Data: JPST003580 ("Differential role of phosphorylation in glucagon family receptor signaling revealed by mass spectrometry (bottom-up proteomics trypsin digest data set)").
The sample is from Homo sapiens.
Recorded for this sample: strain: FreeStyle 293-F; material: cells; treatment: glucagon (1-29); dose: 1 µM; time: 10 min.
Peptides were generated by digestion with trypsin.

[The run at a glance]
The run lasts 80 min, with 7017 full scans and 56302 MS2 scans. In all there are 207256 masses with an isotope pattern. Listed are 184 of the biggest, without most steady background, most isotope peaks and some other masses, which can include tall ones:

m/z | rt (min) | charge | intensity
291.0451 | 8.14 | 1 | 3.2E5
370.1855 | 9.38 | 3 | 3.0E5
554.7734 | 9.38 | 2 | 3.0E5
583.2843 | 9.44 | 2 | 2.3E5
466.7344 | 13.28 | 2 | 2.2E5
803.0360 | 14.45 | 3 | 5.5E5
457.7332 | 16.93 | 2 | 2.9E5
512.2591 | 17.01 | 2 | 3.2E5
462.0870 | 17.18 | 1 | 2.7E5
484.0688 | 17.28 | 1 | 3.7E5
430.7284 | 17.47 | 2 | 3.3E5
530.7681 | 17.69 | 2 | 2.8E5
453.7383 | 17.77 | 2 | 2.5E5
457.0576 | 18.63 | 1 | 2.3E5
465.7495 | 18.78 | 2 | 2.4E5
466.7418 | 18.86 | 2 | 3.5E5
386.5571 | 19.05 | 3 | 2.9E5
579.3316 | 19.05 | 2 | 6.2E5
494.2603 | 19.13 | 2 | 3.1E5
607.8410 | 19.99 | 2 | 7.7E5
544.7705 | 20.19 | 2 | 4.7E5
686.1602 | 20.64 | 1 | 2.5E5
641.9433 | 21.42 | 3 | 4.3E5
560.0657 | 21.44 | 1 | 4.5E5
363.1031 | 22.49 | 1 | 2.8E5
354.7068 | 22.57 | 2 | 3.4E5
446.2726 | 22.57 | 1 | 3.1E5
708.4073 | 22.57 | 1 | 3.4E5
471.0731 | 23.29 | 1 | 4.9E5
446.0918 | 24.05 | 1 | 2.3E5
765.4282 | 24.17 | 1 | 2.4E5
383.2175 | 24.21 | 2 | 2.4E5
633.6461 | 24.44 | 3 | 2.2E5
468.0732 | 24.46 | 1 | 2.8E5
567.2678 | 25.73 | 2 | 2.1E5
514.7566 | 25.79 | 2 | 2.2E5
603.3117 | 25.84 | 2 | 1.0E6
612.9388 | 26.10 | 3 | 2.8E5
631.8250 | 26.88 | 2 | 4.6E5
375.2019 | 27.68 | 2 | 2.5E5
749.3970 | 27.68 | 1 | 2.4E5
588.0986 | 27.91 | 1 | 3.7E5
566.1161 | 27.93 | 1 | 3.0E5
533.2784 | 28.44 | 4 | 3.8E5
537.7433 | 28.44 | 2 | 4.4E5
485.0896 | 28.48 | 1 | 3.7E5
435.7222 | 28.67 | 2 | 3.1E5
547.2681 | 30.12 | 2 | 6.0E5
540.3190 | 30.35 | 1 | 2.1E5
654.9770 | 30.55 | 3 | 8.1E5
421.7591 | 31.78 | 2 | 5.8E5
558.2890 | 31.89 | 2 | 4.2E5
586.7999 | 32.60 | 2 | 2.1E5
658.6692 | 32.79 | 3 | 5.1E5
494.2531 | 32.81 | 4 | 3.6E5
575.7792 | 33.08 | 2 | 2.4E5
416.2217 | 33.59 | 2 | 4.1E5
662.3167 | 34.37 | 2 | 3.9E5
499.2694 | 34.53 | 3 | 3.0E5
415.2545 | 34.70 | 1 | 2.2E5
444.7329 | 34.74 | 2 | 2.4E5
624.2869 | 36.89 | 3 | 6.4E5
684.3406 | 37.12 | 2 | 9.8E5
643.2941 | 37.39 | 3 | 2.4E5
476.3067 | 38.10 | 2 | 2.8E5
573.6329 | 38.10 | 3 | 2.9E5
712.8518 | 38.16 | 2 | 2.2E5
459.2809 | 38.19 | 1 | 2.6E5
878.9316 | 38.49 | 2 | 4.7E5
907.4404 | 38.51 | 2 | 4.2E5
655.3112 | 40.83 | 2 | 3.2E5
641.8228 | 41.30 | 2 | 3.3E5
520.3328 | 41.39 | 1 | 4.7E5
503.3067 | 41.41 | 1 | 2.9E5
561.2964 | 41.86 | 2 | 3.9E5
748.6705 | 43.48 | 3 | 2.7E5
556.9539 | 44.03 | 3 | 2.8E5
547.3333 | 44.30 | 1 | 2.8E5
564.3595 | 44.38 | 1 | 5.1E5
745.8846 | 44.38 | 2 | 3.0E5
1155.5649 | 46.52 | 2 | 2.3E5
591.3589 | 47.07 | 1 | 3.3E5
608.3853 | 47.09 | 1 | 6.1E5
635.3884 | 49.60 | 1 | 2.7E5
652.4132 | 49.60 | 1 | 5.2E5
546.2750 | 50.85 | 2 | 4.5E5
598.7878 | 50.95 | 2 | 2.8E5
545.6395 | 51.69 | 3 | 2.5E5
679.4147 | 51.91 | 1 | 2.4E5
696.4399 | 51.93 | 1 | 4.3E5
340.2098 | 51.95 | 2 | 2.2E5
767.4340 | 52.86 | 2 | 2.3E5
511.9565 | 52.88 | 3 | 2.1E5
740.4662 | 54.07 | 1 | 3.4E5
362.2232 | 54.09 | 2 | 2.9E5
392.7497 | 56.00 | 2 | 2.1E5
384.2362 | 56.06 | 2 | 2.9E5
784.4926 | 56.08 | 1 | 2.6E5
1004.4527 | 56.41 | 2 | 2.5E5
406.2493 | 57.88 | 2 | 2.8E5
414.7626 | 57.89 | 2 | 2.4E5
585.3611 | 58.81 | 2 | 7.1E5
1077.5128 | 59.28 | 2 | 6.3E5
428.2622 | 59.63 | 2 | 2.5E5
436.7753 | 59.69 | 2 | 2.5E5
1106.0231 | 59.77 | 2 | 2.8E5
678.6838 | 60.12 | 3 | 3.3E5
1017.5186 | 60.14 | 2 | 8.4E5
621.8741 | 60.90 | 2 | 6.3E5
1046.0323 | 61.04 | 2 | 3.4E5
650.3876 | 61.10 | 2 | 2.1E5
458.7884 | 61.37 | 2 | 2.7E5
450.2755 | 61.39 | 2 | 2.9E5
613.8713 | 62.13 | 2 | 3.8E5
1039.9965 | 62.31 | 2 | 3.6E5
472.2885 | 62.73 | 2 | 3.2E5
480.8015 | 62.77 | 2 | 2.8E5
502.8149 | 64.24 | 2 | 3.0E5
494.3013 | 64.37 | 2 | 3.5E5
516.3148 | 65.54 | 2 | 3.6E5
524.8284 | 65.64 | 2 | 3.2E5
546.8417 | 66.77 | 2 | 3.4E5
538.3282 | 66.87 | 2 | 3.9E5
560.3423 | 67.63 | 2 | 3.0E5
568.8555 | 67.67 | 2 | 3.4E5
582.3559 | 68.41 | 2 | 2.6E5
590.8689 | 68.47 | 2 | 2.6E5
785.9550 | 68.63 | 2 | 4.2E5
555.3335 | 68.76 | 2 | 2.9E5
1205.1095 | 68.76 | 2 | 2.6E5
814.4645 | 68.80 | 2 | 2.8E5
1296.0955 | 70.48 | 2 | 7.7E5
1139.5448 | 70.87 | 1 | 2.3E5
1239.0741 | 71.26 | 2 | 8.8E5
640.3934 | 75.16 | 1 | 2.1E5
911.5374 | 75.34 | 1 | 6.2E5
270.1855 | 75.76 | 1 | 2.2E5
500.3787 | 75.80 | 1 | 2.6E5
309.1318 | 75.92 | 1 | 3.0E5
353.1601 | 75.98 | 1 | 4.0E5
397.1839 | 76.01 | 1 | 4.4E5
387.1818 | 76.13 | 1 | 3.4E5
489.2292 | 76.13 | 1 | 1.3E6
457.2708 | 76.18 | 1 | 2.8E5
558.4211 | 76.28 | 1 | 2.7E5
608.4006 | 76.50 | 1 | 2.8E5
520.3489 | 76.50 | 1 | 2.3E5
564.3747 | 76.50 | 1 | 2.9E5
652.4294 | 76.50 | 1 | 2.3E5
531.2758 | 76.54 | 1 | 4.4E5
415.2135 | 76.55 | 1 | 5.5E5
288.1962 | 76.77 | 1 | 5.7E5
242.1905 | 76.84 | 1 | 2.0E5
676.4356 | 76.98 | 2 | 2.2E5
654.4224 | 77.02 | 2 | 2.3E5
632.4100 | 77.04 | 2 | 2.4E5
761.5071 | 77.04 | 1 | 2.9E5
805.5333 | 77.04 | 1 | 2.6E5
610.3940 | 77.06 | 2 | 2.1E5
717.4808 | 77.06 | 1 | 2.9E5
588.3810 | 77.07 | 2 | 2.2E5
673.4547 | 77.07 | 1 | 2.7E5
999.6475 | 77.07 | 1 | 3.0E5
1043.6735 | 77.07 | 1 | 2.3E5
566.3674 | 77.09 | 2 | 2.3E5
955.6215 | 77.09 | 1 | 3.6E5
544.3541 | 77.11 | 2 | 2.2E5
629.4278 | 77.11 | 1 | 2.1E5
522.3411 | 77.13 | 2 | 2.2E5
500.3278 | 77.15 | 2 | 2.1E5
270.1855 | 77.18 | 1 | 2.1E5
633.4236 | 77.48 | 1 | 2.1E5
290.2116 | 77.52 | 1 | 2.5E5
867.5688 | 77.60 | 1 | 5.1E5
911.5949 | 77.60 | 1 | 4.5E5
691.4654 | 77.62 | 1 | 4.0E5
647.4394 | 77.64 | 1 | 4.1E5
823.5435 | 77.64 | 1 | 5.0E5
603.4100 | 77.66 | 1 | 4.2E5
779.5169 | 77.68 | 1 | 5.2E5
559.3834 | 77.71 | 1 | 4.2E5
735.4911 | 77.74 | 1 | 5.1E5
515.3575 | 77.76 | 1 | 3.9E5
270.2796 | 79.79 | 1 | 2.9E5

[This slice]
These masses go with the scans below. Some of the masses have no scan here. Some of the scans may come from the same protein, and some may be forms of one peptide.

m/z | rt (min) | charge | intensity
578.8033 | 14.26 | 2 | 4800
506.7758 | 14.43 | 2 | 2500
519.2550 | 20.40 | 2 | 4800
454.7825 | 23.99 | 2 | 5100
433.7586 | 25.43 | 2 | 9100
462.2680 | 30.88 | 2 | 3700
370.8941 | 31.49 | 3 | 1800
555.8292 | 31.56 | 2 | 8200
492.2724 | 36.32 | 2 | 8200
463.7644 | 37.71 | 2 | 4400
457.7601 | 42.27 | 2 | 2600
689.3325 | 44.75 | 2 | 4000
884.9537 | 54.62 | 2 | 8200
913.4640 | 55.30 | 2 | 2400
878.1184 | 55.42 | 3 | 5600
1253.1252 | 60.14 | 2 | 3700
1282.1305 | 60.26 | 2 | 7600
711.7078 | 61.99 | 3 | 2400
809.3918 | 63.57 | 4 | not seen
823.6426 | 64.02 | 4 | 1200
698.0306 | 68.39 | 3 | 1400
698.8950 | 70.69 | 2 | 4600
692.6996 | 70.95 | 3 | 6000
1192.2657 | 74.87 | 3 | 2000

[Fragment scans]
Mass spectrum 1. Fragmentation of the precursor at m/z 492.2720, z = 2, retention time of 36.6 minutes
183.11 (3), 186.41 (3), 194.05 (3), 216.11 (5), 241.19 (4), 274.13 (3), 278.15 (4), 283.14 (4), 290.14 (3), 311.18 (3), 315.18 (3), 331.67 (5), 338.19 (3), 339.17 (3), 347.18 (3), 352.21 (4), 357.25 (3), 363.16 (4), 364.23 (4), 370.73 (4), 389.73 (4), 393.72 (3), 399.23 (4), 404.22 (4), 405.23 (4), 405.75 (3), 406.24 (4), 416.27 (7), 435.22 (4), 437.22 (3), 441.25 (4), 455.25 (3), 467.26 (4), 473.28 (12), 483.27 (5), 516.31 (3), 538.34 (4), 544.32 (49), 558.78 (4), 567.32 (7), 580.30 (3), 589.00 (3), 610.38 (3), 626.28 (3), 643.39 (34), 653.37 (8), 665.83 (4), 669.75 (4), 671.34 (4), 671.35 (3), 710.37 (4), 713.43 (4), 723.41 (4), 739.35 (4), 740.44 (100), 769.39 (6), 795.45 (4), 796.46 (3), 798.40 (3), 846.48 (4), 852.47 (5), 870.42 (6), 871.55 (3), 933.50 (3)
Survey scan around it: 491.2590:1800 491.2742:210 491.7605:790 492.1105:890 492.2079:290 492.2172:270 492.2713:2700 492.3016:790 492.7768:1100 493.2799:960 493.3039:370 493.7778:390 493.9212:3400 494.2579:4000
Candidate sequences: {"[+57.0215]-WPVAGQIR": "highly likely, 90%"}
Protein: DNA-dependent protein kinase catalytic subunit (PRKDC, P78527)
Explained peaks: 740.44 (y7), 544.32 (y5), 643.39 (y6), 473.28 (y4), 416.27 (y3), 216.11 (a1), 483.27 (p-H2O^2), 399.23 (y3-NH3), 723.41 (y7-NH3)

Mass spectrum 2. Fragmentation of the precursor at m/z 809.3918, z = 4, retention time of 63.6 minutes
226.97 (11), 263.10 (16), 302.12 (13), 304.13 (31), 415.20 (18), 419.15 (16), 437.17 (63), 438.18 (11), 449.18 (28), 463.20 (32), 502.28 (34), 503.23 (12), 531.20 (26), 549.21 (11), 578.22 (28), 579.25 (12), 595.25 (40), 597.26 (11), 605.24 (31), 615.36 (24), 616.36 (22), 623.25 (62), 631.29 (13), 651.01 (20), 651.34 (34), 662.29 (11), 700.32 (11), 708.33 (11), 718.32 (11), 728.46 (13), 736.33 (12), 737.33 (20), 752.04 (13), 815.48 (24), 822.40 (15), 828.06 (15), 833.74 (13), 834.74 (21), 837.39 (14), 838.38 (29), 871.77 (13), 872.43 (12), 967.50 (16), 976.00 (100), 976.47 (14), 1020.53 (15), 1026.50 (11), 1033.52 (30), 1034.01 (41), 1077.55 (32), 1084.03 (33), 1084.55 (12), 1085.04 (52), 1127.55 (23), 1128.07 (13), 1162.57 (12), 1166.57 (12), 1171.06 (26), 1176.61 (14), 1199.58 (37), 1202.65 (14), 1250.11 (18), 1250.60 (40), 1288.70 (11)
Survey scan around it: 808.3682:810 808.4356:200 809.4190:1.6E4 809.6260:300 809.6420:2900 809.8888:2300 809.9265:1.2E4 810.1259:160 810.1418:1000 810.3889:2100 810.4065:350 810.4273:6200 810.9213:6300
Candidate sequences: {"SSFDWLTGSSTDPLVDHTSPSSDSLLFAHK": "highly likely, 90%"}
Protein: DNA-dependent protein kinase catalytic subunit (PRKDC, P78527)
Explained peaks: 976.00 (y18^2), 437.17 (b4), 623.25 (b5), 1034.01 (y19^2 M+1), 595.25 (a5), 1250.60 (y24^2 M+1), 1199.58 (y23^2), 502.28 (y4), 1084.03 (y20^2), 304.13 (b3-H2O), 605.24 (b5-H2O), 1033.52 (y19^2), 449.18 (internal FDW), 1171.06 (y22^2), 615.36 (y5), 815.48 (y7), 1127.55 (y21^2), 651.01 (y18^3), 1250.11 (y24^2), 415.20 (internal DWL), 967.50 (y18-NH3^2), 419.15 (b4-H2O), 263.10 (internal FD), 837.39 (b7), 728.46 (y6), 752.04 (y21^3), 833.74 (y24^3), 736.33 (b6), 1162.57 (y22-NH3^2), 718.32 (b6-H2O)

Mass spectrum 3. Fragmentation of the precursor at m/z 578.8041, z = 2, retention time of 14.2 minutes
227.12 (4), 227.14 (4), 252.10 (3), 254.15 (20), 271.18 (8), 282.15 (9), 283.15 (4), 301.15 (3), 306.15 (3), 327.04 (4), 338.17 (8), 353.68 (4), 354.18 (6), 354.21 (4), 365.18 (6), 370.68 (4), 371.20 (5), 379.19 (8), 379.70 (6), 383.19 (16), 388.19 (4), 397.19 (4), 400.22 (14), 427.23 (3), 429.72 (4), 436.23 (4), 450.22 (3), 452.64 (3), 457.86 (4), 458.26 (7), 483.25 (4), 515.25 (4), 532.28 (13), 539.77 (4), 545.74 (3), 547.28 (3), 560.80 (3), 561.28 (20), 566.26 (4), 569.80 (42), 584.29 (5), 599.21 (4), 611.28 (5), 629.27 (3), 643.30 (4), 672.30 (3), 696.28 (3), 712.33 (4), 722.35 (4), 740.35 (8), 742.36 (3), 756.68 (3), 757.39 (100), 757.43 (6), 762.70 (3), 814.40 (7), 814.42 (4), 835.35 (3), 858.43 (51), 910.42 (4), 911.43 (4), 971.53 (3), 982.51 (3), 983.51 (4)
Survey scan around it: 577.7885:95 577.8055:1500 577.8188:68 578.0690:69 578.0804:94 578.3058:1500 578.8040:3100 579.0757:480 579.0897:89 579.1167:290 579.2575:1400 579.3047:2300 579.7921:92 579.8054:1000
Candidate sequences: {"[+57.0215]-QITPQQQEK": "highly likely, 85%"}
Protein: DNA-dependent protein kinase catalytic subunit (PRKDC, P78527)
Explained peaks: 757.39 (y6), 858.43 (y7), 569.80 (p-H2O^2), 383.19 (b3-NH3), 400.22 (b3), 532.28 (y4), 282.15 (b2-NH3), 740.35 (y6-NH3), 271.18 (a2), 379.19 (y6^2), 611.28 (internal PQQQE), 429.72 (y7^2), 370.68 (y6-NH3^2), 515.25 (y4-NH3), 643.30 (y5-NH3), 971.53 (y8)

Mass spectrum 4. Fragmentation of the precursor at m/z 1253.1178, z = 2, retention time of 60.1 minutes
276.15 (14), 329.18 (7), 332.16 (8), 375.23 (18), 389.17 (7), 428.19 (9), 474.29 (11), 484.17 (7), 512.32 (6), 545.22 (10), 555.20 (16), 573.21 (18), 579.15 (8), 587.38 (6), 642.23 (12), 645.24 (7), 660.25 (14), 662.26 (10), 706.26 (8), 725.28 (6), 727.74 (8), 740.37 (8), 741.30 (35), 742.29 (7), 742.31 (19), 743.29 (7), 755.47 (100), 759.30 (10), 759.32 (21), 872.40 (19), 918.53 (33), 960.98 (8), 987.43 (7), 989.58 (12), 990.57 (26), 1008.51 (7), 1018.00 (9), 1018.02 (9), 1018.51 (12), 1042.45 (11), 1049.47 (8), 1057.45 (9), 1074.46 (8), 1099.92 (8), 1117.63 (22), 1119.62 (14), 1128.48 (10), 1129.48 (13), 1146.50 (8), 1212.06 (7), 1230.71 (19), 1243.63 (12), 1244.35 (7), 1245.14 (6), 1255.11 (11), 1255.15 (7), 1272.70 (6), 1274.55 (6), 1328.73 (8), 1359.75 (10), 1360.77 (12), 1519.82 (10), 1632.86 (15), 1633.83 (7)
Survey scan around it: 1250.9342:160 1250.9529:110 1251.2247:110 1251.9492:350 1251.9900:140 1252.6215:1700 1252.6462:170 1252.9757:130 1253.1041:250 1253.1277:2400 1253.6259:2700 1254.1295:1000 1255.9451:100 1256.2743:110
Candidate sequences: {"EEENASVIDSAELQAYPALVVEK at M+1": "highly likely, 85%"}
Protein: DNA-dependent protein kinase catalytic subunit (PRKDC, P78527)
Explained peaks: 755.47 (y7), 741.30 (b7-H2O), 918.53 (y8), 1117.63 (y10), 759.32 (b7), 1230.71 (y11), 872.40 (b8), 375.23 (y3), 573.21 (b5), 555.20 (b5-H2O), 1632.86 (y15), 276.15 (y2), 660.25 (b6), 1129.48 (b11-NH3 M+1), 989.58 (y9), 642.23 (b6-H2O), 1243.63 (p-H2O^2), 474.29 (y4), 1128.48 (b11-NH3), 1359.75 (y12), 545.22 (a5), 1057.45 (b10-NH3), 1074.46 (b10), 332.16 (internal AYP), 484.17 (b4-H2O), 743.29 (b7-NH3 M+1), 987.43 (b9), 742.29 (b7-NH3), 1274.55 (b12), 587.38 (y5)

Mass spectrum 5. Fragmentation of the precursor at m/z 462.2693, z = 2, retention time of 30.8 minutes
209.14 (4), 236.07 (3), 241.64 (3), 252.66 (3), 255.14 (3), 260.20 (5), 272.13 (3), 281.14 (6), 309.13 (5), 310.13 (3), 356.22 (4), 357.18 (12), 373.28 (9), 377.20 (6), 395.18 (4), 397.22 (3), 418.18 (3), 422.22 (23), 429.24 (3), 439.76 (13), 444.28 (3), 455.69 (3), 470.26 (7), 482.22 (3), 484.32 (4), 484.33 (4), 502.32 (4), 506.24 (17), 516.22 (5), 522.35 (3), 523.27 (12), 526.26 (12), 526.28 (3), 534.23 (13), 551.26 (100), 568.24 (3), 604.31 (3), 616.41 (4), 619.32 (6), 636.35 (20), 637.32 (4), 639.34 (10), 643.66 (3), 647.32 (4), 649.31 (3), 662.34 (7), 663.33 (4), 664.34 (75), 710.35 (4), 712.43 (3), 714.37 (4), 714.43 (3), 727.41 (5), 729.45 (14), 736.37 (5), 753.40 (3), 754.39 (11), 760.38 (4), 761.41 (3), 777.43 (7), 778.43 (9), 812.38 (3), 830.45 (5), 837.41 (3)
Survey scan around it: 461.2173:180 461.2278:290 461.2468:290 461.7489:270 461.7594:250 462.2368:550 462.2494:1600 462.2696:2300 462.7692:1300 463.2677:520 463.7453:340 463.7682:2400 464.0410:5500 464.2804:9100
Candidate sequences: {"[+57.0215]-HNLEIIK": "highly likely, 85%", "H[+57.0215]NLEIIK": "less likely, 5%"}
The fragments leave the site open.
Protein: DNA-dependent protein kinase catalytic subunit (PRKDC, P78527)
Explained peaks under the best match: 551.26 (b4), 664.34 (b5), 422.22 (b3), 636.35 (a5), 729.45 (y6), 534.23 (b4-NH3), 523.27 (a4), 357.18 (internal NLE), 373.28 (y3), 777.43 (b6), 470.26 (internal NLEI), 309.13 (b2), 260.20 (y2), 647.32 (b5-NH3), 502.32 (y4), 356.22 (y6-H2O^2), 484.32 (y4-H2O), 712.43 (y6-NH3)

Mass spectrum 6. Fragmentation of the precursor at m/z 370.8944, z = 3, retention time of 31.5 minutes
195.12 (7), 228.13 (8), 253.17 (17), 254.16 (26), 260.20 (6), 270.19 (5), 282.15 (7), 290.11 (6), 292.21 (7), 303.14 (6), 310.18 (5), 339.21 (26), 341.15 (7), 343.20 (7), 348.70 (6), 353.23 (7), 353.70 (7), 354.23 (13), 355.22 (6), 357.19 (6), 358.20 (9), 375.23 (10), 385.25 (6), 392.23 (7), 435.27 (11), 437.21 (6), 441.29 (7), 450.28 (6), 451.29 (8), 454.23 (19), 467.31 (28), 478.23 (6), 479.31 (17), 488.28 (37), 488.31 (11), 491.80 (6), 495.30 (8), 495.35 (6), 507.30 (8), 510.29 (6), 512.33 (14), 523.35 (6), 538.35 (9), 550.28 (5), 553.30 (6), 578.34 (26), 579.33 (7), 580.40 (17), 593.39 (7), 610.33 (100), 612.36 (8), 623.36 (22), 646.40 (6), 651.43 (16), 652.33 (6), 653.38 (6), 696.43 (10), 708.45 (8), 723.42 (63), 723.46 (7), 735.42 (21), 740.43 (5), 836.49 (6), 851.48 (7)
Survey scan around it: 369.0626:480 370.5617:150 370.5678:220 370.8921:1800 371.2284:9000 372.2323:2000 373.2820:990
Candidate sequences: {"[+57.0215]-AIRPQIDLK": "less likely, 35%"}
Protein: DNA-dependent protein kinase catalytic subunit (PRKDC, P78527), if the peptide is right
Explained peaks: 467.31 (a4), 623.36 (b5), 435.27 (y7^2), 488.31 (y4), 375.23 (y3), 358.20 (y3-NH3), 495.30 (b4), 851.48 (b7), 260.20 (y2), 491.80 (y8^2), 348.70 (y6-NH3^2)

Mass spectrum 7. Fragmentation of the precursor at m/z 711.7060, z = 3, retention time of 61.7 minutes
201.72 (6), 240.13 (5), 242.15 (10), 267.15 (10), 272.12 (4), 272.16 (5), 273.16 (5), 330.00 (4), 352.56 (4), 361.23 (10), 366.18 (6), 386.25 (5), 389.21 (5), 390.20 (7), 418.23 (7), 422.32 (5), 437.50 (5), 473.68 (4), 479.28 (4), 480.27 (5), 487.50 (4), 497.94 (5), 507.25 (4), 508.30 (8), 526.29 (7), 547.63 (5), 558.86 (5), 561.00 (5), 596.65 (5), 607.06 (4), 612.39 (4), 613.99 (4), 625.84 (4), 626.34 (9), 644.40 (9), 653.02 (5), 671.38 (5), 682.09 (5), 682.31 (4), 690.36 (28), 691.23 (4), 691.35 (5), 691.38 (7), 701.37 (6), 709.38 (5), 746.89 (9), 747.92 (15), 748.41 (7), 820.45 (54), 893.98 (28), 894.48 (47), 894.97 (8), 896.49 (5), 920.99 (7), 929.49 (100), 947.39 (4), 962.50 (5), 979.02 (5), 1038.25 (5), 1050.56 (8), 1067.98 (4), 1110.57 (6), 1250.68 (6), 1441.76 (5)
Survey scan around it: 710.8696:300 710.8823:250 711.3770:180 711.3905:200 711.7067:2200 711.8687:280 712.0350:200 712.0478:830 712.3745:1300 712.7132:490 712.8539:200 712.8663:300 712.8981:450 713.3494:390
Candidate sequences: {"AVAFFLESIAM[+57.0215]HDIIAAEK": "less likely, 20%", "[+57.0215]-AVAFFLESIAMHDIIAAEK": "less likely, 5%"}
The fragments leave the site open.
Protein: DNA-dependent protein kinase catalytic subunit (PRKDC, P78527), if the peptide is right
Explained peaks under the best match: 929.49 (b17^2), 894.48 (b16^2 M+1), 893.98 (b16^2), 242.15 (b3), 361.23 (a4), 644.40 (y6), 418.23 (y4), 366.18 (internal AFF), 1250.68 (y11-H2O), 896.49 (y8), 389.21 (b4), 272.16 (internal SIA), 625.84 (y11-H2O^2), 272.12 (internal AAE)

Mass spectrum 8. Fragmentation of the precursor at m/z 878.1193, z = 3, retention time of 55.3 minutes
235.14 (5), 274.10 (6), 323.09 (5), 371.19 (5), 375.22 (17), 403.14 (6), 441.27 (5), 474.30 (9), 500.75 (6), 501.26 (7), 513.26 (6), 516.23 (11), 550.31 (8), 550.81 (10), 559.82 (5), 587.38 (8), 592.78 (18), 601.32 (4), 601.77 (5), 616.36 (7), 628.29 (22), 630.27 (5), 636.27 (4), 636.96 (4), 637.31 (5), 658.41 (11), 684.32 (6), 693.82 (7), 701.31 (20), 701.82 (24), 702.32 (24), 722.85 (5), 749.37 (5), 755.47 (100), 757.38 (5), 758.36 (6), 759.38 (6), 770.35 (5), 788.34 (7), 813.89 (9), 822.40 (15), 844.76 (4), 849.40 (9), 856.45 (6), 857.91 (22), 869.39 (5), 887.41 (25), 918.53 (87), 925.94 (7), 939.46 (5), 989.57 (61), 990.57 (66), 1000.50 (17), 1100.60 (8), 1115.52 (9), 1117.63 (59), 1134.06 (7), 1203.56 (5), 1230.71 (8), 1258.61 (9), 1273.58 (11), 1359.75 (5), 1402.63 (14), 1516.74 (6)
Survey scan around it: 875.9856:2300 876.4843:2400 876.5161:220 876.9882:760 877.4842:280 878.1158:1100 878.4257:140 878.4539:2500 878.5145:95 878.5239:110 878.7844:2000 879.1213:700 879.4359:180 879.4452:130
Candidate sequences: {"KEEENASVIDSAELQAYPALVVEK": "almost certain, 99%"}
Protein: DNA-dependent protein kinase catalytic subunit (PRKDC, P78527)
Explained peaks: 755.47 (y7), 918.53 (y8), 990.57 (y9 M+1), 989.57 (y9), 1117.63 (y10), 887.41 (b8), 702.32 (b13^2 M+1), 701.82 (b13^2), 857.91 (b16^2), 628.29 (b12-H2O^2), 701.31 (b6), 592.78 (b11-H2O^2), 1000.50 (b9), 375.22 (y3), 822.40 (b15^2), 1402.63 (b13), 516.23 (b4), 1273.58 (b12), 658.41 (y6), 550.81 (y10-NH3^2), 474.30 (y4), 1115.52 (b10), 849.40 (b16-NH3^2), 587.38 (y5), 550.31 (y10-H2O^2), 1100.60 (y10-NH3), 1230.71 (y11), 788.34 (b7), 274.10 (internal DSA), 403.14 (internal DSAE), 758.36 (b14^2), 500.75 (b9^2), 1359.75 (y12), 371.19 (internal ELQ), 637.31 (b12^2), 749.37 (b14-H2O^2), 630.27 (b5), 601.77 (b11^2), 869.39 (b8-H2O), 441.27 (internal LVVE)

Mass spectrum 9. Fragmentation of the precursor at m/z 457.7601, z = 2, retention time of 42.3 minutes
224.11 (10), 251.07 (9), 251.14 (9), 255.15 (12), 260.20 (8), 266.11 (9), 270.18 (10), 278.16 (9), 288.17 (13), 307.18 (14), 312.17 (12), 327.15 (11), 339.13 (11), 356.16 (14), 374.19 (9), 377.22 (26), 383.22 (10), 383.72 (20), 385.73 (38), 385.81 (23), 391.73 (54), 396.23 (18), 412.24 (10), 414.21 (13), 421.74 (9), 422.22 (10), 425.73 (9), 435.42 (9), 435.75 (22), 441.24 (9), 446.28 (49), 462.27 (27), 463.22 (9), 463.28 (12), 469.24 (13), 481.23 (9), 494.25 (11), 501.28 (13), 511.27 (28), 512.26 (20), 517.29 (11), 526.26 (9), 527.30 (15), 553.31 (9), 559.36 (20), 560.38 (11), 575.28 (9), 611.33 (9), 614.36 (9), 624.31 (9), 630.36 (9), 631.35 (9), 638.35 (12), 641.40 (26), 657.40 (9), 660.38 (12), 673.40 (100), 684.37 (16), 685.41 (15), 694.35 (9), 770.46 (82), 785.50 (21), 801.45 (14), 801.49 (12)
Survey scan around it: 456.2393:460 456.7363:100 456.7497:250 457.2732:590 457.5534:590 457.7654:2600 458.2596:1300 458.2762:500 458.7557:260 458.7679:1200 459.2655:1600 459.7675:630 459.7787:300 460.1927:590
Candidate sequences: {"[+57.0215]-SPNLWLK": "highly likely, 90%"}
Protein: DNA-dependent protein kinase catalytic subunit (PRKDC, P78527)
Explained peaks: 673.40 (y5), 770.46 (y6), 446.28 (y3), 385.73 (y6^2), 511.27 (internal PNLW), 377.22 (y6-NH3^2), 559.36 (y4), 527.30 (internal NLWL), 356.16 (b3), 469.24 (b4), 414.21 (internal NLW), 339.13 (b3-NH3), 224.11 (b2-H2O)

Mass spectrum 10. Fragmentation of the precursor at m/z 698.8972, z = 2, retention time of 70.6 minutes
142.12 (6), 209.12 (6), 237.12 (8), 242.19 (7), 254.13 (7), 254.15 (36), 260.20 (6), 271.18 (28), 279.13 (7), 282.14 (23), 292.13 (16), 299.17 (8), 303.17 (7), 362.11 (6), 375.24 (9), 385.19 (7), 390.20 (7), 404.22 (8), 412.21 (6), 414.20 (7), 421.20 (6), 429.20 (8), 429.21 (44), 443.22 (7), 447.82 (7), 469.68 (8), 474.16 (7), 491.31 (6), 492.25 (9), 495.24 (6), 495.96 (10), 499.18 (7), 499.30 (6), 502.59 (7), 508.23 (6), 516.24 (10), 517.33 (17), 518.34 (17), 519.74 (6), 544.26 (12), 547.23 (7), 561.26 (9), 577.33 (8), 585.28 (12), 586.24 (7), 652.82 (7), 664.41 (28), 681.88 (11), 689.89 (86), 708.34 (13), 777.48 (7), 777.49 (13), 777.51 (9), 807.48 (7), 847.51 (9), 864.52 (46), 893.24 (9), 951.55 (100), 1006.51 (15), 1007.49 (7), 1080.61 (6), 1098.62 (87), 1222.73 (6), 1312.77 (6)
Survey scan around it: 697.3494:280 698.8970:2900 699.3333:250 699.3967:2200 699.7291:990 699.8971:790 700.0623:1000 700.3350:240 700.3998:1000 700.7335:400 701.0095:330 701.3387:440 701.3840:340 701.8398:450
Candidate sequences: unknown

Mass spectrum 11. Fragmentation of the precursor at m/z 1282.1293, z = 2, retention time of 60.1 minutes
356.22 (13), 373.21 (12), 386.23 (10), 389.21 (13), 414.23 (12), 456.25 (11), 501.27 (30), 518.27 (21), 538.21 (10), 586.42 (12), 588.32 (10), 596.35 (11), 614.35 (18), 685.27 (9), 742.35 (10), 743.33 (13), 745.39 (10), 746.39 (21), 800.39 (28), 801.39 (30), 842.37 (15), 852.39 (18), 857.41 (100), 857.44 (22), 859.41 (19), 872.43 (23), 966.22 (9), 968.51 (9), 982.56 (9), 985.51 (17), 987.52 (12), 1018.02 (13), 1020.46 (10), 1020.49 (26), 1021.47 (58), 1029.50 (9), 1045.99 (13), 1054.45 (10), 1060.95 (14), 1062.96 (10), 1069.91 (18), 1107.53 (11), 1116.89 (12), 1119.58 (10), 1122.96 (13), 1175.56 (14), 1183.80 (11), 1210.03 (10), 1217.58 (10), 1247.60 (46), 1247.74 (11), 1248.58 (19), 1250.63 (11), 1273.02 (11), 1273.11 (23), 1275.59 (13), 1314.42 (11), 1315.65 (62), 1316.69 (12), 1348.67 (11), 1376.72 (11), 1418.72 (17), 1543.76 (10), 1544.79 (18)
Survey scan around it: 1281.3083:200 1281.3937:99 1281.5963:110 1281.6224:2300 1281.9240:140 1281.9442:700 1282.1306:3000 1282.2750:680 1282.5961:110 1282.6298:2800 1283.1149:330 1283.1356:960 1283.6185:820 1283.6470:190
Candidate sequences: {"ITAQSIEELC[+57.0215]AVNLYGPDAQVDR at M+1": "more likely than not, 70%", "ITAQSIEELC[+57.0215]AVN[+0.9840]LYGPDAQVDR": "less likely, 15%"}
The 1 Da shift has two readings: isotope or deamidation.
Protein: DNA-dependent protein kinase catalytic subunit (PRKDC, P78527)
Explained peaks under the best match: 857.41 (y8), 1315.65 (b12), 1247.60 (y11), 801.39 (y7 M+1), 501.27 (b5), 800.39 (y7), 1020.49 (y9), 872.43 (b8), 1273.11 (p-NH3^2), 614.35 (b6), 985.51 (b9), 389.21 (y3), 414.23 (b4), 596.35 (b6-H2O), 588.32 (y5), 968.51 (b9-NH3)

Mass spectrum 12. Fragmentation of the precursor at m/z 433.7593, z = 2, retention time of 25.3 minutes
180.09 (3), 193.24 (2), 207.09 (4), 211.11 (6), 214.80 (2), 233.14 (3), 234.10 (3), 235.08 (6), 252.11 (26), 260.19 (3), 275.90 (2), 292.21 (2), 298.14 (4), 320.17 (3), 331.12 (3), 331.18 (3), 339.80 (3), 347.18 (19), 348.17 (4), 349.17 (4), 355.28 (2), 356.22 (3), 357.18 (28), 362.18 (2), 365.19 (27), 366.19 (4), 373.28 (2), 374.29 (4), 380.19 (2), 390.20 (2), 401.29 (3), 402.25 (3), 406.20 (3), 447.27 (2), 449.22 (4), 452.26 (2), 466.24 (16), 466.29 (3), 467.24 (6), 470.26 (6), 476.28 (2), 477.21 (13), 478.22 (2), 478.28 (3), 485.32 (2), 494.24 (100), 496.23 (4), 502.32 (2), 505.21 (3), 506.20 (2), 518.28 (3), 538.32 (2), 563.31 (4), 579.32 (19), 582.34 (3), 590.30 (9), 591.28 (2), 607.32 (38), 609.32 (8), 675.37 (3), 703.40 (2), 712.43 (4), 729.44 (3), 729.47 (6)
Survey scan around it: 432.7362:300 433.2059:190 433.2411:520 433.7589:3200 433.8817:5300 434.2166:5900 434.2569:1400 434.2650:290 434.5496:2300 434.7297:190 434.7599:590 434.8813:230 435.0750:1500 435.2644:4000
Compared with scan 5, this peptide measures about 57.02 Da lighter. Recurring here: that scan's y2, y3, y4 and y6. Shifted by that mass: that scan's b2 to 252.11, b3 to 365.19, b4 to 494.24, b5 to 607.32.
Candidate sequences: {"HNLEIIK": "almost certain, 98%"}
Protein: DNA-dependent protein kinase catalytic subunit (PRKDC, P78527)
Explained peaks: 494.24 (b4), 607.32 (b5), 357.18 (internal NLE), 365.19 (b3), 252.11 (b2), 347.18 (b3-H2O), 579.32 (a5), 466.24 (a4), 477.21 (b4-NH3), 590.30 (b5-NH3), 235.08 (b2-NH3), 348.17 (b3-NH3), 712.43 (y6-NH3), 729.44 (y6), 260.19 (y2), 234.10 (b2-H2O), 356.22 (y6-H2O^2), 373.28 (y3), 502.32 (y4)

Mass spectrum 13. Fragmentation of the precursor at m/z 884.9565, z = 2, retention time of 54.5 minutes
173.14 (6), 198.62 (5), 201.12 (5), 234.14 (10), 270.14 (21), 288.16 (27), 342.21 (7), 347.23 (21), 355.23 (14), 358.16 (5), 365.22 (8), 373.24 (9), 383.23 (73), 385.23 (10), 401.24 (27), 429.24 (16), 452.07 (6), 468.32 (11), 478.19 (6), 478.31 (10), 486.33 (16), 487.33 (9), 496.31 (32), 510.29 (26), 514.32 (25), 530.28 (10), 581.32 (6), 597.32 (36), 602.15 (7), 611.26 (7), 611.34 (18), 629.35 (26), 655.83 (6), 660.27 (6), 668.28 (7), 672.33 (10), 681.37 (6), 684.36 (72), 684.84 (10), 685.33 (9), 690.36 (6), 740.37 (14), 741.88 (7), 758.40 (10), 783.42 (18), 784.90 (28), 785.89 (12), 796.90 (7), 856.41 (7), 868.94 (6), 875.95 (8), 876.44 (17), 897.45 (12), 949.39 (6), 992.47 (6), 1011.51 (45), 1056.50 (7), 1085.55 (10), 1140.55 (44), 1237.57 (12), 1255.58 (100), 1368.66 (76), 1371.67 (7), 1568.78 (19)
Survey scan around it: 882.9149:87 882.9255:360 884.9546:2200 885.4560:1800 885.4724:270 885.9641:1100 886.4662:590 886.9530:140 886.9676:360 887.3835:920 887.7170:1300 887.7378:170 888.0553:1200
Candidate sequences: {"TVSLLDENNVSSYLSK": "almost certain, 99%"}
Protein: DNA-dependent protein kinase catalytic subunit (PRKDC, P78527)
Explained peaks: 1255.58 (y11), 1368.66 (y12), 383.23 (b4-H2O), 684.36 (y6), 1011.51 (y9), 1140.55 (y10), 597.32 (y5), 496.31 (b5-H2O), 784.90 (y14^2), 288.16 (b3), 401.24 (b4), 510.29 (y4), 629.35 (b6), 514.32 (b5), 270.14 (b3-H2O), 347.23 (y3), 1568.78 (y14), 783.42 (y7), 611.34 (b6-H2O), 876.44 (p-NH3^2), 429.24 (internal SLLD), 486.33 (a5), 1237.57 (y11-H2O), 1085.55 (b10), 758.40 (b7), 684.84 (y12^2), 234.14 (y2), 373.24 (a4), 875.95 (p-H2O^2), 201.12 (b2), 358.16 (internal LDE)

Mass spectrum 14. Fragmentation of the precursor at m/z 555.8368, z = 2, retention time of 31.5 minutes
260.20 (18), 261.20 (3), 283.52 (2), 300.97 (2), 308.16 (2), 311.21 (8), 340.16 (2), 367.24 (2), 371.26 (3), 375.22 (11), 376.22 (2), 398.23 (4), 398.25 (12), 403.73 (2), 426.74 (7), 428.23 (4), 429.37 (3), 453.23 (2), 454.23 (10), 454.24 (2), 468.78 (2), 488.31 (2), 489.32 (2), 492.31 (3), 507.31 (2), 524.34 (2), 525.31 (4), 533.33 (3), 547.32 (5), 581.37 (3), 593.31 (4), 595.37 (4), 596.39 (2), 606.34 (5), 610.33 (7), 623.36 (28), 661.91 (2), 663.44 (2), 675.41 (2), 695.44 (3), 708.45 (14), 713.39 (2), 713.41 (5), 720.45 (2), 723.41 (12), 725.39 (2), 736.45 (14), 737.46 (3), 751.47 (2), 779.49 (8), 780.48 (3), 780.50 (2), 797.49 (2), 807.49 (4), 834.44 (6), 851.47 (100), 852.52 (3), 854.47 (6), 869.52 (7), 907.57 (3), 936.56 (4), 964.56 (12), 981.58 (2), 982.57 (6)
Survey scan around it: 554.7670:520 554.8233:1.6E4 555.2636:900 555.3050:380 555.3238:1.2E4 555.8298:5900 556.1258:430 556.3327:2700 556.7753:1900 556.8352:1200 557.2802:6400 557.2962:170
Candidate sequences: {"[+57.0215]-AIRPQIDLK": "more likely than not, 70%"}
Protein: DNA-dependent protein kinase catalytic subunit (PRKDC, P78527), if the peptide is right
Explained peaks: 851.47 (b7), 623.36 (b5), 260.20 (y2), 736.45 (b6), 708.45 (a6), 398.25 (b3), 964.56 (b8), 375.22 (y3), 454.23 (internal PQID), 869.52 (y7), 834.44 (b7-NH3), 713.41 (y6), 547.32 (p-NH3^2), 606.34 (b5-NH3), 936.56 (a8), 488.31 (y4), 367.24 (internal IRP)

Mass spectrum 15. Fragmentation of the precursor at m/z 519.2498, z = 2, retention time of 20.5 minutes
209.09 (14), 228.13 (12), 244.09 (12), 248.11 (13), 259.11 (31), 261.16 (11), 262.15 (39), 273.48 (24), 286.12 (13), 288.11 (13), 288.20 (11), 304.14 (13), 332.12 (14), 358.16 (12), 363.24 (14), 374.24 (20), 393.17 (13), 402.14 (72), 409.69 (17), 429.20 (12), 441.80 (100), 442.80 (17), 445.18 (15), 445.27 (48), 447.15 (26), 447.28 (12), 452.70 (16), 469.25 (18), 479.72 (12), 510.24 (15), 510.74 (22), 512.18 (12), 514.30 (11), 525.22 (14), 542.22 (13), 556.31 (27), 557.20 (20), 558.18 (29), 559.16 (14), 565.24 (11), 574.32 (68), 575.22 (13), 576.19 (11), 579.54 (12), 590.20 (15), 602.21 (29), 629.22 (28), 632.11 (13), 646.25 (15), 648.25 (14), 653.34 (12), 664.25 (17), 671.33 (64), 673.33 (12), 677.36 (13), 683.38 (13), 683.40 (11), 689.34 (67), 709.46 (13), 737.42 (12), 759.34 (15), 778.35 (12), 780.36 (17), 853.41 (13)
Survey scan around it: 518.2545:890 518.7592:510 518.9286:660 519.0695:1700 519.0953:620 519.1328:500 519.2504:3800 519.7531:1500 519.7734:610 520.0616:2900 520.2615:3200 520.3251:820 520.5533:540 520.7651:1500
Candidate sequences: {"[+57.0215]-QYDEALNK": "more likely than not, 65%"}
Protein: DNA-dependent protein kinase catalytic subunit (PRKDC, P78527), if the peptide is right
Explained peaks: 574.32 (y5), 689.34 (y6), 671.33 (y6-H2O), 445.27 (y4), 556.31 (y5-H2O), 447.15 (b3-NH3), 510.74 (p-NH3^2), 374.24 (y3), 664.25 (b5), 646.25 (b5-H2O), 510.24 (p-H2O^2), 759.34 (b6-H2O), 332.12 (b2-NH3), 575.22 (b4-H2O), 576.19 (b4-NH3), 261.16 (y2)

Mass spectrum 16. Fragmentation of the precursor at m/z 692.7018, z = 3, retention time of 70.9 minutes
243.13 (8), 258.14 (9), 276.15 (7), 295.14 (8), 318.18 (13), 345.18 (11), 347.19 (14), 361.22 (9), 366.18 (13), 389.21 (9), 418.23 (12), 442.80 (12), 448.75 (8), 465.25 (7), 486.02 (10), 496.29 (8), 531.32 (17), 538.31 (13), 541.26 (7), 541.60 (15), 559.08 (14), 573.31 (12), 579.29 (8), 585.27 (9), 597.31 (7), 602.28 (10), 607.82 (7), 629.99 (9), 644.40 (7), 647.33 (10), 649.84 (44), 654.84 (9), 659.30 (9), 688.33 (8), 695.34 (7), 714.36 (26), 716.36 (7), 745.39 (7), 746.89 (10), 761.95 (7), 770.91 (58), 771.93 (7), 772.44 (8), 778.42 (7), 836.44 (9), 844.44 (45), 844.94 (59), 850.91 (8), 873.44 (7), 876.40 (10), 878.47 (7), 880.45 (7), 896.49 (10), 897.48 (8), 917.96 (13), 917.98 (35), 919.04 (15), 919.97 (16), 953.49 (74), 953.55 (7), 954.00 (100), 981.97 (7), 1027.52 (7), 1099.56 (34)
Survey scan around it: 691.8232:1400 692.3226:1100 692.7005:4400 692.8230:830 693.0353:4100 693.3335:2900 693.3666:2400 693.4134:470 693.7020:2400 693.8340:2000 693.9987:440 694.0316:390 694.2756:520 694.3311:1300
Candidate sequences: {"AVAFFLESIAMHDIIAAEK": "almost certain, 99%"}
Protein: DNA-dependent protein kinase catalytic subunit (PRKDC, P78527)
Explained peaks: 954.00 (y17^2 M+1), 953.49 (y17^2), 844.94 (y15^2 M+1), 770.91 (y14^2), 844.44 (y15^2), 649.84 (y12^2), 917.98 (y16^2), 714.36 (y13^2), 531.32 (y5), 347.19 (y3), 366.18 (internal AFF), 418.23 (y4), 896.49 (y8), 258.14 (y2-H2O), 361.22 (a4), 389.21 (b4), 448.75 (y8^2), 243.13 (internal LE), 778.42 (b7), 1027.52 (y9), 644.40 (y6), 276.15 (y2), 878.47 (y8-H2O), 541.26 (y10-NH3^2), 597.31 (y11-H2O^2)

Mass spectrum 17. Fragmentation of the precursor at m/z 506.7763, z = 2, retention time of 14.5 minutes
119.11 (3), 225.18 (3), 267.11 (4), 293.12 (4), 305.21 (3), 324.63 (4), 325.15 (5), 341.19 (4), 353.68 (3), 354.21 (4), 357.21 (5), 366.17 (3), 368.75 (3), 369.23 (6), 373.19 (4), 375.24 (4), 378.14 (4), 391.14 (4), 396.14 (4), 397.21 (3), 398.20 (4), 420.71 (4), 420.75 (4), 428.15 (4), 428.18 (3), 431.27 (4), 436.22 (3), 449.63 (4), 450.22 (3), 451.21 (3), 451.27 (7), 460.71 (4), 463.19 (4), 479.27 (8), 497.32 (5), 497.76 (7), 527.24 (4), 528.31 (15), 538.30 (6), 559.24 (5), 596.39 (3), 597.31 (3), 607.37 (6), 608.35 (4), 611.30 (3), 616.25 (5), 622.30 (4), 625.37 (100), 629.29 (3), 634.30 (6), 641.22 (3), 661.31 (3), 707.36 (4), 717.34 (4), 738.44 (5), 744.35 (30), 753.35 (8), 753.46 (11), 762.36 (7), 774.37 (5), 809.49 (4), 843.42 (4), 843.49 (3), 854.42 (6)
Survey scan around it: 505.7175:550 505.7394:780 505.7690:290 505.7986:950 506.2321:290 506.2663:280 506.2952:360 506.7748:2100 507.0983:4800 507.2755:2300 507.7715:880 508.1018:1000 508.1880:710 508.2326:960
Candidate sequences: {"[+57.0215]-DSKPPGNLK": "more likely than not, 75%", "D[+57.0215]SKPPGNLK": "less likely, 10%"}
The fragments leave the site open.
Protein: DNA-dependent protein kinase catalytic subunit (PRKDC, P78527)
Explained peaks under the best match: 625.37 (y6), 528.31 (y5), 753.46 (y7), 753.35 (b7), 497.76 (p-H2O^2), 357.21 (y3-NH3), 420.75 (y8^2), 431.27 (y4), 366.17 (internal PPGN)

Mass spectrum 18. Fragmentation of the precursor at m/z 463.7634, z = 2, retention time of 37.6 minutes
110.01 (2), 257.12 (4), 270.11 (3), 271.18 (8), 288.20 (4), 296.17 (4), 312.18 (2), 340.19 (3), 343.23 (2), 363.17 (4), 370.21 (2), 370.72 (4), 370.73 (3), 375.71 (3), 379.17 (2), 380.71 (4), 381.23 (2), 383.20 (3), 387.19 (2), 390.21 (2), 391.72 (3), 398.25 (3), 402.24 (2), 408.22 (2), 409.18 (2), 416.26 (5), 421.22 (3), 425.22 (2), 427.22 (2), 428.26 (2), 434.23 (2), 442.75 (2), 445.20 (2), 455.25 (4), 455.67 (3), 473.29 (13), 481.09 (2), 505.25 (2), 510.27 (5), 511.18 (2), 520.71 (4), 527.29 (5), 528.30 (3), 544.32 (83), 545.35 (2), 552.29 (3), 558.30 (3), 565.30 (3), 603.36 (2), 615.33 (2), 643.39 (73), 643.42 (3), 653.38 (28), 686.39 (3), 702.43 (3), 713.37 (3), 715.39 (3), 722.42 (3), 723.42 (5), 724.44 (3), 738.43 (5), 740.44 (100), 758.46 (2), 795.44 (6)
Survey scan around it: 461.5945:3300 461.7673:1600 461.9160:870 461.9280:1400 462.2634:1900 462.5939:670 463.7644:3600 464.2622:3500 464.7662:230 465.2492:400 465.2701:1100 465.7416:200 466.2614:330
Relative to scan 1, the neutral mass is about 57.02 Da lighter. Recurring here: that scan's y3, y4, y5, y6 and y7.
Candidate sequences: {"WPVAGQIR": "almost certain, 99%"}
Protein: DNA-dependent protein kinase catalytic subunit (PRKDC, P78527)
Explained peaks: 740.44 (y7), 544.32 (y5), 643.39 (y6), 473.29 (y4), 271.18 (y2-NH3), 527.29 (y5-NH3), 723.42 (y7-NH3), 416.26 (y3), 288.20 (y2), 257.12 (internal AGQ), 455.25 (p-NH3^2), 370.72 (y7^2), 383.20 (b3), 398.25 (y3-H2O), 370.21 (internal AGQI)

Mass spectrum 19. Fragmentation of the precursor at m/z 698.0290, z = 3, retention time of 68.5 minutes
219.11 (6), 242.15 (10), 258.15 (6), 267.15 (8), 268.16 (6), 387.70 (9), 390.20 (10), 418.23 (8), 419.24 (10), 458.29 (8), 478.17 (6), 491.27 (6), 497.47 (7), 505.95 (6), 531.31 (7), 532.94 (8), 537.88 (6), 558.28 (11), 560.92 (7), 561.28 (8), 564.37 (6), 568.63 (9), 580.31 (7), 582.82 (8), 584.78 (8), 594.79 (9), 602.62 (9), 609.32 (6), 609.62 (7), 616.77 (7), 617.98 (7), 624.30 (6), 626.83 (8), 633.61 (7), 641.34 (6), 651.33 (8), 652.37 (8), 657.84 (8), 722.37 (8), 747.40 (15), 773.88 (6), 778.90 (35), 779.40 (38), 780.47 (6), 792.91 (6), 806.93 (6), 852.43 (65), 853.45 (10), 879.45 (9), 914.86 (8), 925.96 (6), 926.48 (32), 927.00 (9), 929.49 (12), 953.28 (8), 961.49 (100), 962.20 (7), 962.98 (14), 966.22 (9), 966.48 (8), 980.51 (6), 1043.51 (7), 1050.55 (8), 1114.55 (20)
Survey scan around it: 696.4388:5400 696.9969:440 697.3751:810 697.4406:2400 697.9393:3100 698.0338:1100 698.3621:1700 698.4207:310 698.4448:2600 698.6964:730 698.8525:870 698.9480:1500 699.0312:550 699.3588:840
Compared with scan 16, this peptide measures about 15.98 Da heavier. The peaks in common include scan 16's y4 and y5. Shifted by that mass, divided by the ion's charge: scan 16's y9 to 1043.51, y12^2 to 657.84, y14^2 to 778.90, y15^2 to 852.43, y16^2 to 925.96.
Candidate sequences: {"AVAFFLESIAM[+15.9949]HDIIAAEK": "almost certain, 99%"}
Protein: DNA-dependent protein kinase catalytic subunit (PRKDC, P78527)
Explained peaks: 961.49 (y17^2), 852.43 (y15^2), 779.40 (y14^2 M+1), 778.90 (y14^2), 1114.55 (y10), 929.49 (y17-CH4SO^2), 242.15 (b3), 390.20 (internal FLE), 879.45 (y8-NH3), 1050.55 (y10-CH4SO), 722.37 (y13^2), 418.23 (y4), 657.84 (y12^2), 531.31 (y5), 1043.51 (y9), 258.15 (y2-H2O), 925.96 (y16^2)

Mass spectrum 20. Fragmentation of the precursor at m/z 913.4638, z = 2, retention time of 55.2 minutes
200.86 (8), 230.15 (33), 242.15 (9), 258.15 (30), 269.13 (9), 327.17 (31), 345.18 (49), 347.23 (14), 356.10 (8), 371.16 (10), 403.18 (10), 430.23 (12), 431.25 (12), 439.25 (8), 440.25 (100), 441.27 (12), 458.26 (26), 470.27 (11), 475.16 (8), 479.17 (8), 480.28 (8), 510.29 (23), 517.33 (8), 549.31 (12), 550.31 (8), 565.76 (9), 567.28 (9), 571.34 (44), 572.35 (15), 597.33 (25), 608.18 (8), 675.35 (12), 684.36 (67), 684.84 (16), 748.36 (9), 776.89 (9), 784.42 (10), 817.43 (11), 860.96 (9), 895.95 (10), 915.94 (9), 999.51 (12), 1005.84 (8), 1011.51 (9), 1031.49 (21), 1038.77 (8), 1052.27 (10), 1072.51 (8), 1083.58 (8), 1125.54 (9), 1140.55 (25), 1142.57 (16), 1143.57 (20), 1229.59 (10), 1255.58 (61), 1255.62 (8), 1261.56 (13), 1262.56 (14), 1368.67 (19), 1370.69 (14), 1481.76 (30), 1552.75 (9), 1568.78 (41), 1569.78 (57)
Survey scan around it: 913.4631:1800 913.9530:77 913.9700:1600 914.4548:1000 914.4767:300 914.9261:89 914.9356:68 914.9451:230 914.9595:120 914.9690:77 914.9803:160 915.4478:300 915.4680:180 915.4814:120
Relative to scan 13, the neutral mass is about 57.01 Da heavier. Shared peaks include scan 13's y5, y6, y9, y10, y11, y12, y12^2 and y14. Moved by the same mass: that scan's b3 to 345.18, b4 to 458.26, b5 to 571.34, b10 to 1142.57.
Candidate sequences: {"[+57.0215]-TVSLLDENNVSSYLSK": "about even, 55%"}
Protein: DNA-dependent protein kinase catalytic subunit (PRKDC, P78527), if the peptide is right
Explained peaks: 440.25 (b4-H2O), 684.36 (y6), 1255.58 (y11), 1569.78 (y14 M+1), 345.18 (b3), 571.34 (b5), 1568.78 (y14), 230.15 (a2), 327.17 (b3-H2O), 258.15 (b2), 1481.76 (y13), 458.26 (b4), 1140.55 (y10), 597.33 (y5), 510.29 (y4), 1143.57 (b10 M+1), 1368.67 (y12), 684.84 (y12^2), 1142.57 (b10), 347.23 (y3), 1229.59 (b11), 1125.54 (b10-NH3), 1011.51 (y9)

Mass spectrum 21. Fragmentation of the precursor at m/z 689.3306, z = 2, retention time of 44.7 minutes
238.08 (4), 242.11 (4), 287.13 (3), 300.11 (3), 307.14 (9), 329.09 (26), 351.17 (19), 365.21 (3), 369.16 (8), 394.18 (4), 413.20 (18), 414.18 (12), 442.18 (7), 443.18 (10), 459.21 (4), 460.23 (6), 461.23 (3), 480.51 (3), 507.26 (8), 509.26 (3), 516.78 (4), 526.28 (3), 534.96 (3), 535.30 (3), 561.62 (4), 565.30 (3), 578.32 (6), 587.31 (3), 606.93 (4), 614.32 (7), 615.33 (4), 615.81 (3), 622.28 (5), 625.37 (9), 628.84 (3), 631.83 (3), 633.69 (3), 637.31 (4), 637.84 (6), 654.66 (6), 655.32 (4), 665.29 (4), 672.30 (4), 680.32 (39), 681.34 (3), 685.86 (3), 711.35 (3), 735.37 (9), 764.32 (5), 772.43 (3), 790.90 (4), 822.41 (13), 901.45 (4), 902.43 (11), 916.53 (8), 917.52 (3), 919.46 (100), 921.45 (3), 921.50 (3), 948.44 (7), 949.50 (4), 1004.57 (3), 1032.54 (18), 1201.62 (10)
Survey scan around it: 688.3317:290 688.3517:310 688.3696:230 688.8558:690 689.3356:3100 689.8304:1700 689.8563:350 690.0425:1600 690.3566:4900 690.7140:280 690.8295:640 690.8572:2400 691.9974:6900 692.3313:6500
Candidate sequences: {"[+57.0215]-QC[+57.0215]LPSLDLSC[+57.0215]K": "highly likely, 85%"}
Protein: DNA-dependent protein kinase catalytic subunit (PRKDC, P78527)
Explained peaks: 919.46 (y8), 680.32 (p-H2O^2), 329.09 (b2-NH3), 1032.54 (y9), 822.41 (y7), 902.43 (y8-NH3), 735.37 (y6), 307.14 (y2), 507.26 (y4), 442.18 (b3-NH3), 460.23 (y8^2), 622.28 (y5), 459.21 (b3), 516.78 (y9^2), 901.45 (y8-H2O), 394.18 (y3)

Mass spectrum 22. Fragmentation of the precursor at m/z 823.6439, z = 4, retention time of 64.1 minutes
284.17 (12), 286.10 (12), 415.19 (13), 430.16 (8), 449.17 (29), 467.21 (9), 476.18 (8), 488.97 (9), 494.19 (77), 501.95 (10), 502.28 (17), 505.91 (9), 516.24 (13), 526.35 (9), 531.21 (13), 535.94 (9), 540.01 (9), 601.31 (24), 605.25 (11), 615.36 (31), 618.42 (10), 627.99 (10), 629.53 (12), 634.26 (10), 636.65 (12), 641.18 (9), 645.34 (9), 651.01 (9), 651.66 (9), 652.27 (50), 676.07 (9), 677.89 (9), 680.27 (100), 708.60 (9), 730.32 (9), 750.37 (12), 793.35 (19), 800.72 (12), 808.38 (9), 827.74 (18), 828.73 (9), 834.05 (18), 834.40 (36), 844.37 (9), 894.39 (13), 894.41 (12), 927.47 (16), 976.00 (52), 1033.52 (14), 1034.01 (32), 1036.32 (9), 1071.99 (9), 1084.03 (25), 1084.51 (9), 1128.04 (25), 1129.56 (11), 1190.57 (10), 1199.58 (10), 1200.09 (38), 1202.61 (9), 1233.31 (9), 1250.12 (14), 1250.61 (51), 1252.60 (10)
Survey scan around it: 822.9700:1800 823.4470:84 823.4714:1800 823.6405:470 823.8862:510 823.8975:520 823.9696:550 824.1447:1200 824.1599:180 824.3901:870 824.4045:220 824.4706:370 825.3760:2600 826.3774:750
Candidate sequences: {"[+57.0215]-SSFDWLTGSSTDPLVDHTSPSSDSLLFAHK": "less likely, 35%"}
Protein: DNA-dependent protein kinase catalytic subunit (PRKDC, P78527), if the peptide is right
Explained peaks: 680.27 (b5), 494.19 (b4), 976.00 (y18^2), 652.27 (a5), 615.36 (y5), 1084.03 (y20^2), 601.31 (y11^2), 793.35 (b6), 502.28 (y4), 927.47 (y17^2), 1250.12 (y24^2), 1033.52 (y19^2), 516.24 (internal DWLT), 415.19 (internal DWL), 894.41 (b7), 284.17 (y2), 1190.57 (y23-H2O^2), 1199.58 (y23^2), 651.01 (y18^3), 476.18 (b4-H2O)

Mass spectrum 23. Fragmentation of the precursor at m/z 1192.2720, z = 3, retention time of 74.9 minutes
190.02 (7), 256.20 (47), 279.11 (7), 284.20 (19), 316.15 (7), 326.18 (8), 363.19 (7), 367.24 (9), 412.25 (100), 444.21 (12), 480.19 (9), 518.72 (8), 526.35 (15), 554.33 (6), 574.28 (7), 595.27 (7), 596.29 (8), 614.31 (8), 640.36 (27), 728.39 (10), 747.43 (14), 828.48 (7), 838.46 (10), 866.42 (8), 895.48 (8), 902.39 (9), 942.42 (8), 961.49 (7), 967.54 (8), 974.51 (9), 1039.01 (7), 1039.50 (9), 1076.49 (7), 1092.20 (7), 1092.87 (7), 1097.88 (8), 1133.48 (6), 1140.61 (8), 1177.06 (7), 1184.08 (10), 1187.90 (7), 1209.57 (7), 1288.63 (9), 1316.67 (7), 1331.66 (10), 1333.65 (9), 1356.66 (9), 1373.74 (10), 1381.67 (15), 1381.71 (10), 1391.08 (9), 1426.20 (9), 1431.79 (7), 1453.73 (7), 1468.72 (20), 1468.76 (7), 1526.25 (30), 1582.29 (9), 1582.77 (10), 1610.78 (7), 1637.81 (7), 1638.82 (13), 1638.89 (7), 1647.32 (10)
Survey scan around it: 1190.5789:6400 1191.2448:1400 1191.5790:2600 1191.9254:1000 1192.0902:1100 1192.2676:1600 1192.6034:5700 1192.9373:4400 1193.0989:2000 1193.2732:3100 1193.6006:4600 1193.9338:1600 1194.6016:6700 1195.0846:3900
Candidate sequences: {"[+57.0215]-ILQIDSSVSFNTSHGSFPEVFTTYISLLADTK": "about even, 40%"}
Protein: DNA-dependent protein kinase catalytic subunit (PRKDC, P78527), if the peptide is right
Explained peaks: 412.25 (b3), 256.20 (a2), 640.36 (b5), 284.20 (b2), 747.43 (y7), 444.21 (internal QIDS), 1331.66 (y24^2), 1582.29 (y29^2), 326.18 (internal PEV), 1097.88 (y30^3), 895.48 (b8-H2O), 363.19 (y3), 1637.81 (y30-NH3^2), 316.15 (internal IDS)

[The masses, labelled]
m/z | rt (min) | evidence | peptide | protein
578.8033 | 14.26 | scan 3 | [+57.0215]-QITPQQQEK | PRKDC
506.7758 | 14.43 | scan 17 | [+57.0215]-DSKPPGNLK (site uncertain) | PRKDC
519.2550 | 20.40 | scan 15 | [+57.0215]-QYDEALNK (uncertain) | PRKDC, if the peptide is right
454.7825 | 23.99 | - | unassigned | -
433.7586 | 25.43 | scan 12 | HNLEIIK | PRKDC
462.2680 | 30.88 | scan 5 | [+57.0215]-HNLEIIK (site uncertain) | PRKDC
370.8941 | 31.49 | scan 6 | [+57.0215]-AIRPQIDLK (only a guess) | PRKDC, if the peptide is right
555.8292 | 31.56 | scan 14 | [+57.0215]-AIRPQIDLK (uncertain) | PRKDC, if the peptide is right
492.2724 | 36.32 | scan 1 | [+57.0215]-WPVAGQIR | PRKDC
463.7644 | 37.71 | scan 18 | WPVAGQIR | PRKDC
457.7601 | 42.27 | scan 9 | [+57.0215]-SPNLWLK | PRKDC
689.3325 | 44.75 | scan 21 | [+57.0215]-QC[+57.0215]LPSLDLSC[+57.0215]K | PRKDC
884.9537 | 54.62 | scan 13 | TVSLLDENNVSSYLSK | PRKDC
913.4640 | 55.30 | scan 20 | [+57.0215]-TVSLLDENNVSSYLSK (uncertain) | PRKDC, if the peptide is right
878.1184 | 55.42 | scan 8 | KEEENASVIDSAELQAYPALVVEK | PRKDC
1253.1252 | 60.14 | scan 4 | EEENASVIDSAELQAYPALVVEK at M+1 | PRKDC
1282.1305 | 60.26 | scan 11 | ITAQSIEELC[+57.0215]AVNLYGPDAQVDR at M+1 (uncertain) | PRKDC
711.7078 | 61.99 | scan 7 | AVAFFLESIAM[+57.0215]HDIIAAEK (only a guess) | PRKDC, if the peptide is right
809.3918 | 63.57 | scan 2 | SSFDWLTGSSTDPLVDHTSPSSDSLLFAHK | PRKDC
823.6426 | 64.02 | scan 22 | [+57.0215]-SSFDWLTGSSTDPLVDHTSPSSDSLLFAHK (only a guess) | PRKDC, if the peptide is right
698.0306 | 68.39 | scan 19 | AVAFFLESIAM[+15.9949]HDIIAAEK | PRKDC
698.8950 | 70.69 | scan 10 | unassigned | -
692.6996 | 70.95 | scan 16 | AVAFFLESIAMHDIIAAEK | PRKDC
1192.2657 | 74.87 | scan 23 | [+57.0215]-ILQIDSSVSFNTSHGSFPEVFTTYISLLADTK (only a guess) | PRKDC, if the peptide is right

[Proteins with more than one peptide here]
- Scans 1, 2, 3, 4, 5, 8, 9, 11, 12, 13, 16, 17, 18, 19 and 21: 12 peptides of DNA-dependent protein kinase catalytic subunit (PRKDC, P78527). These scans cover residues 1043-1051, 1203-1209, 1293-1311, 1423-1445, 1498-1508, 2233-2239, 2629-2636, 2654-2683, 3303-3318, 3426-3449 and 3673-3681 of its 4128 residues. Scans 6, 7, 14, 15, 20, 22 and 23 may belong here too.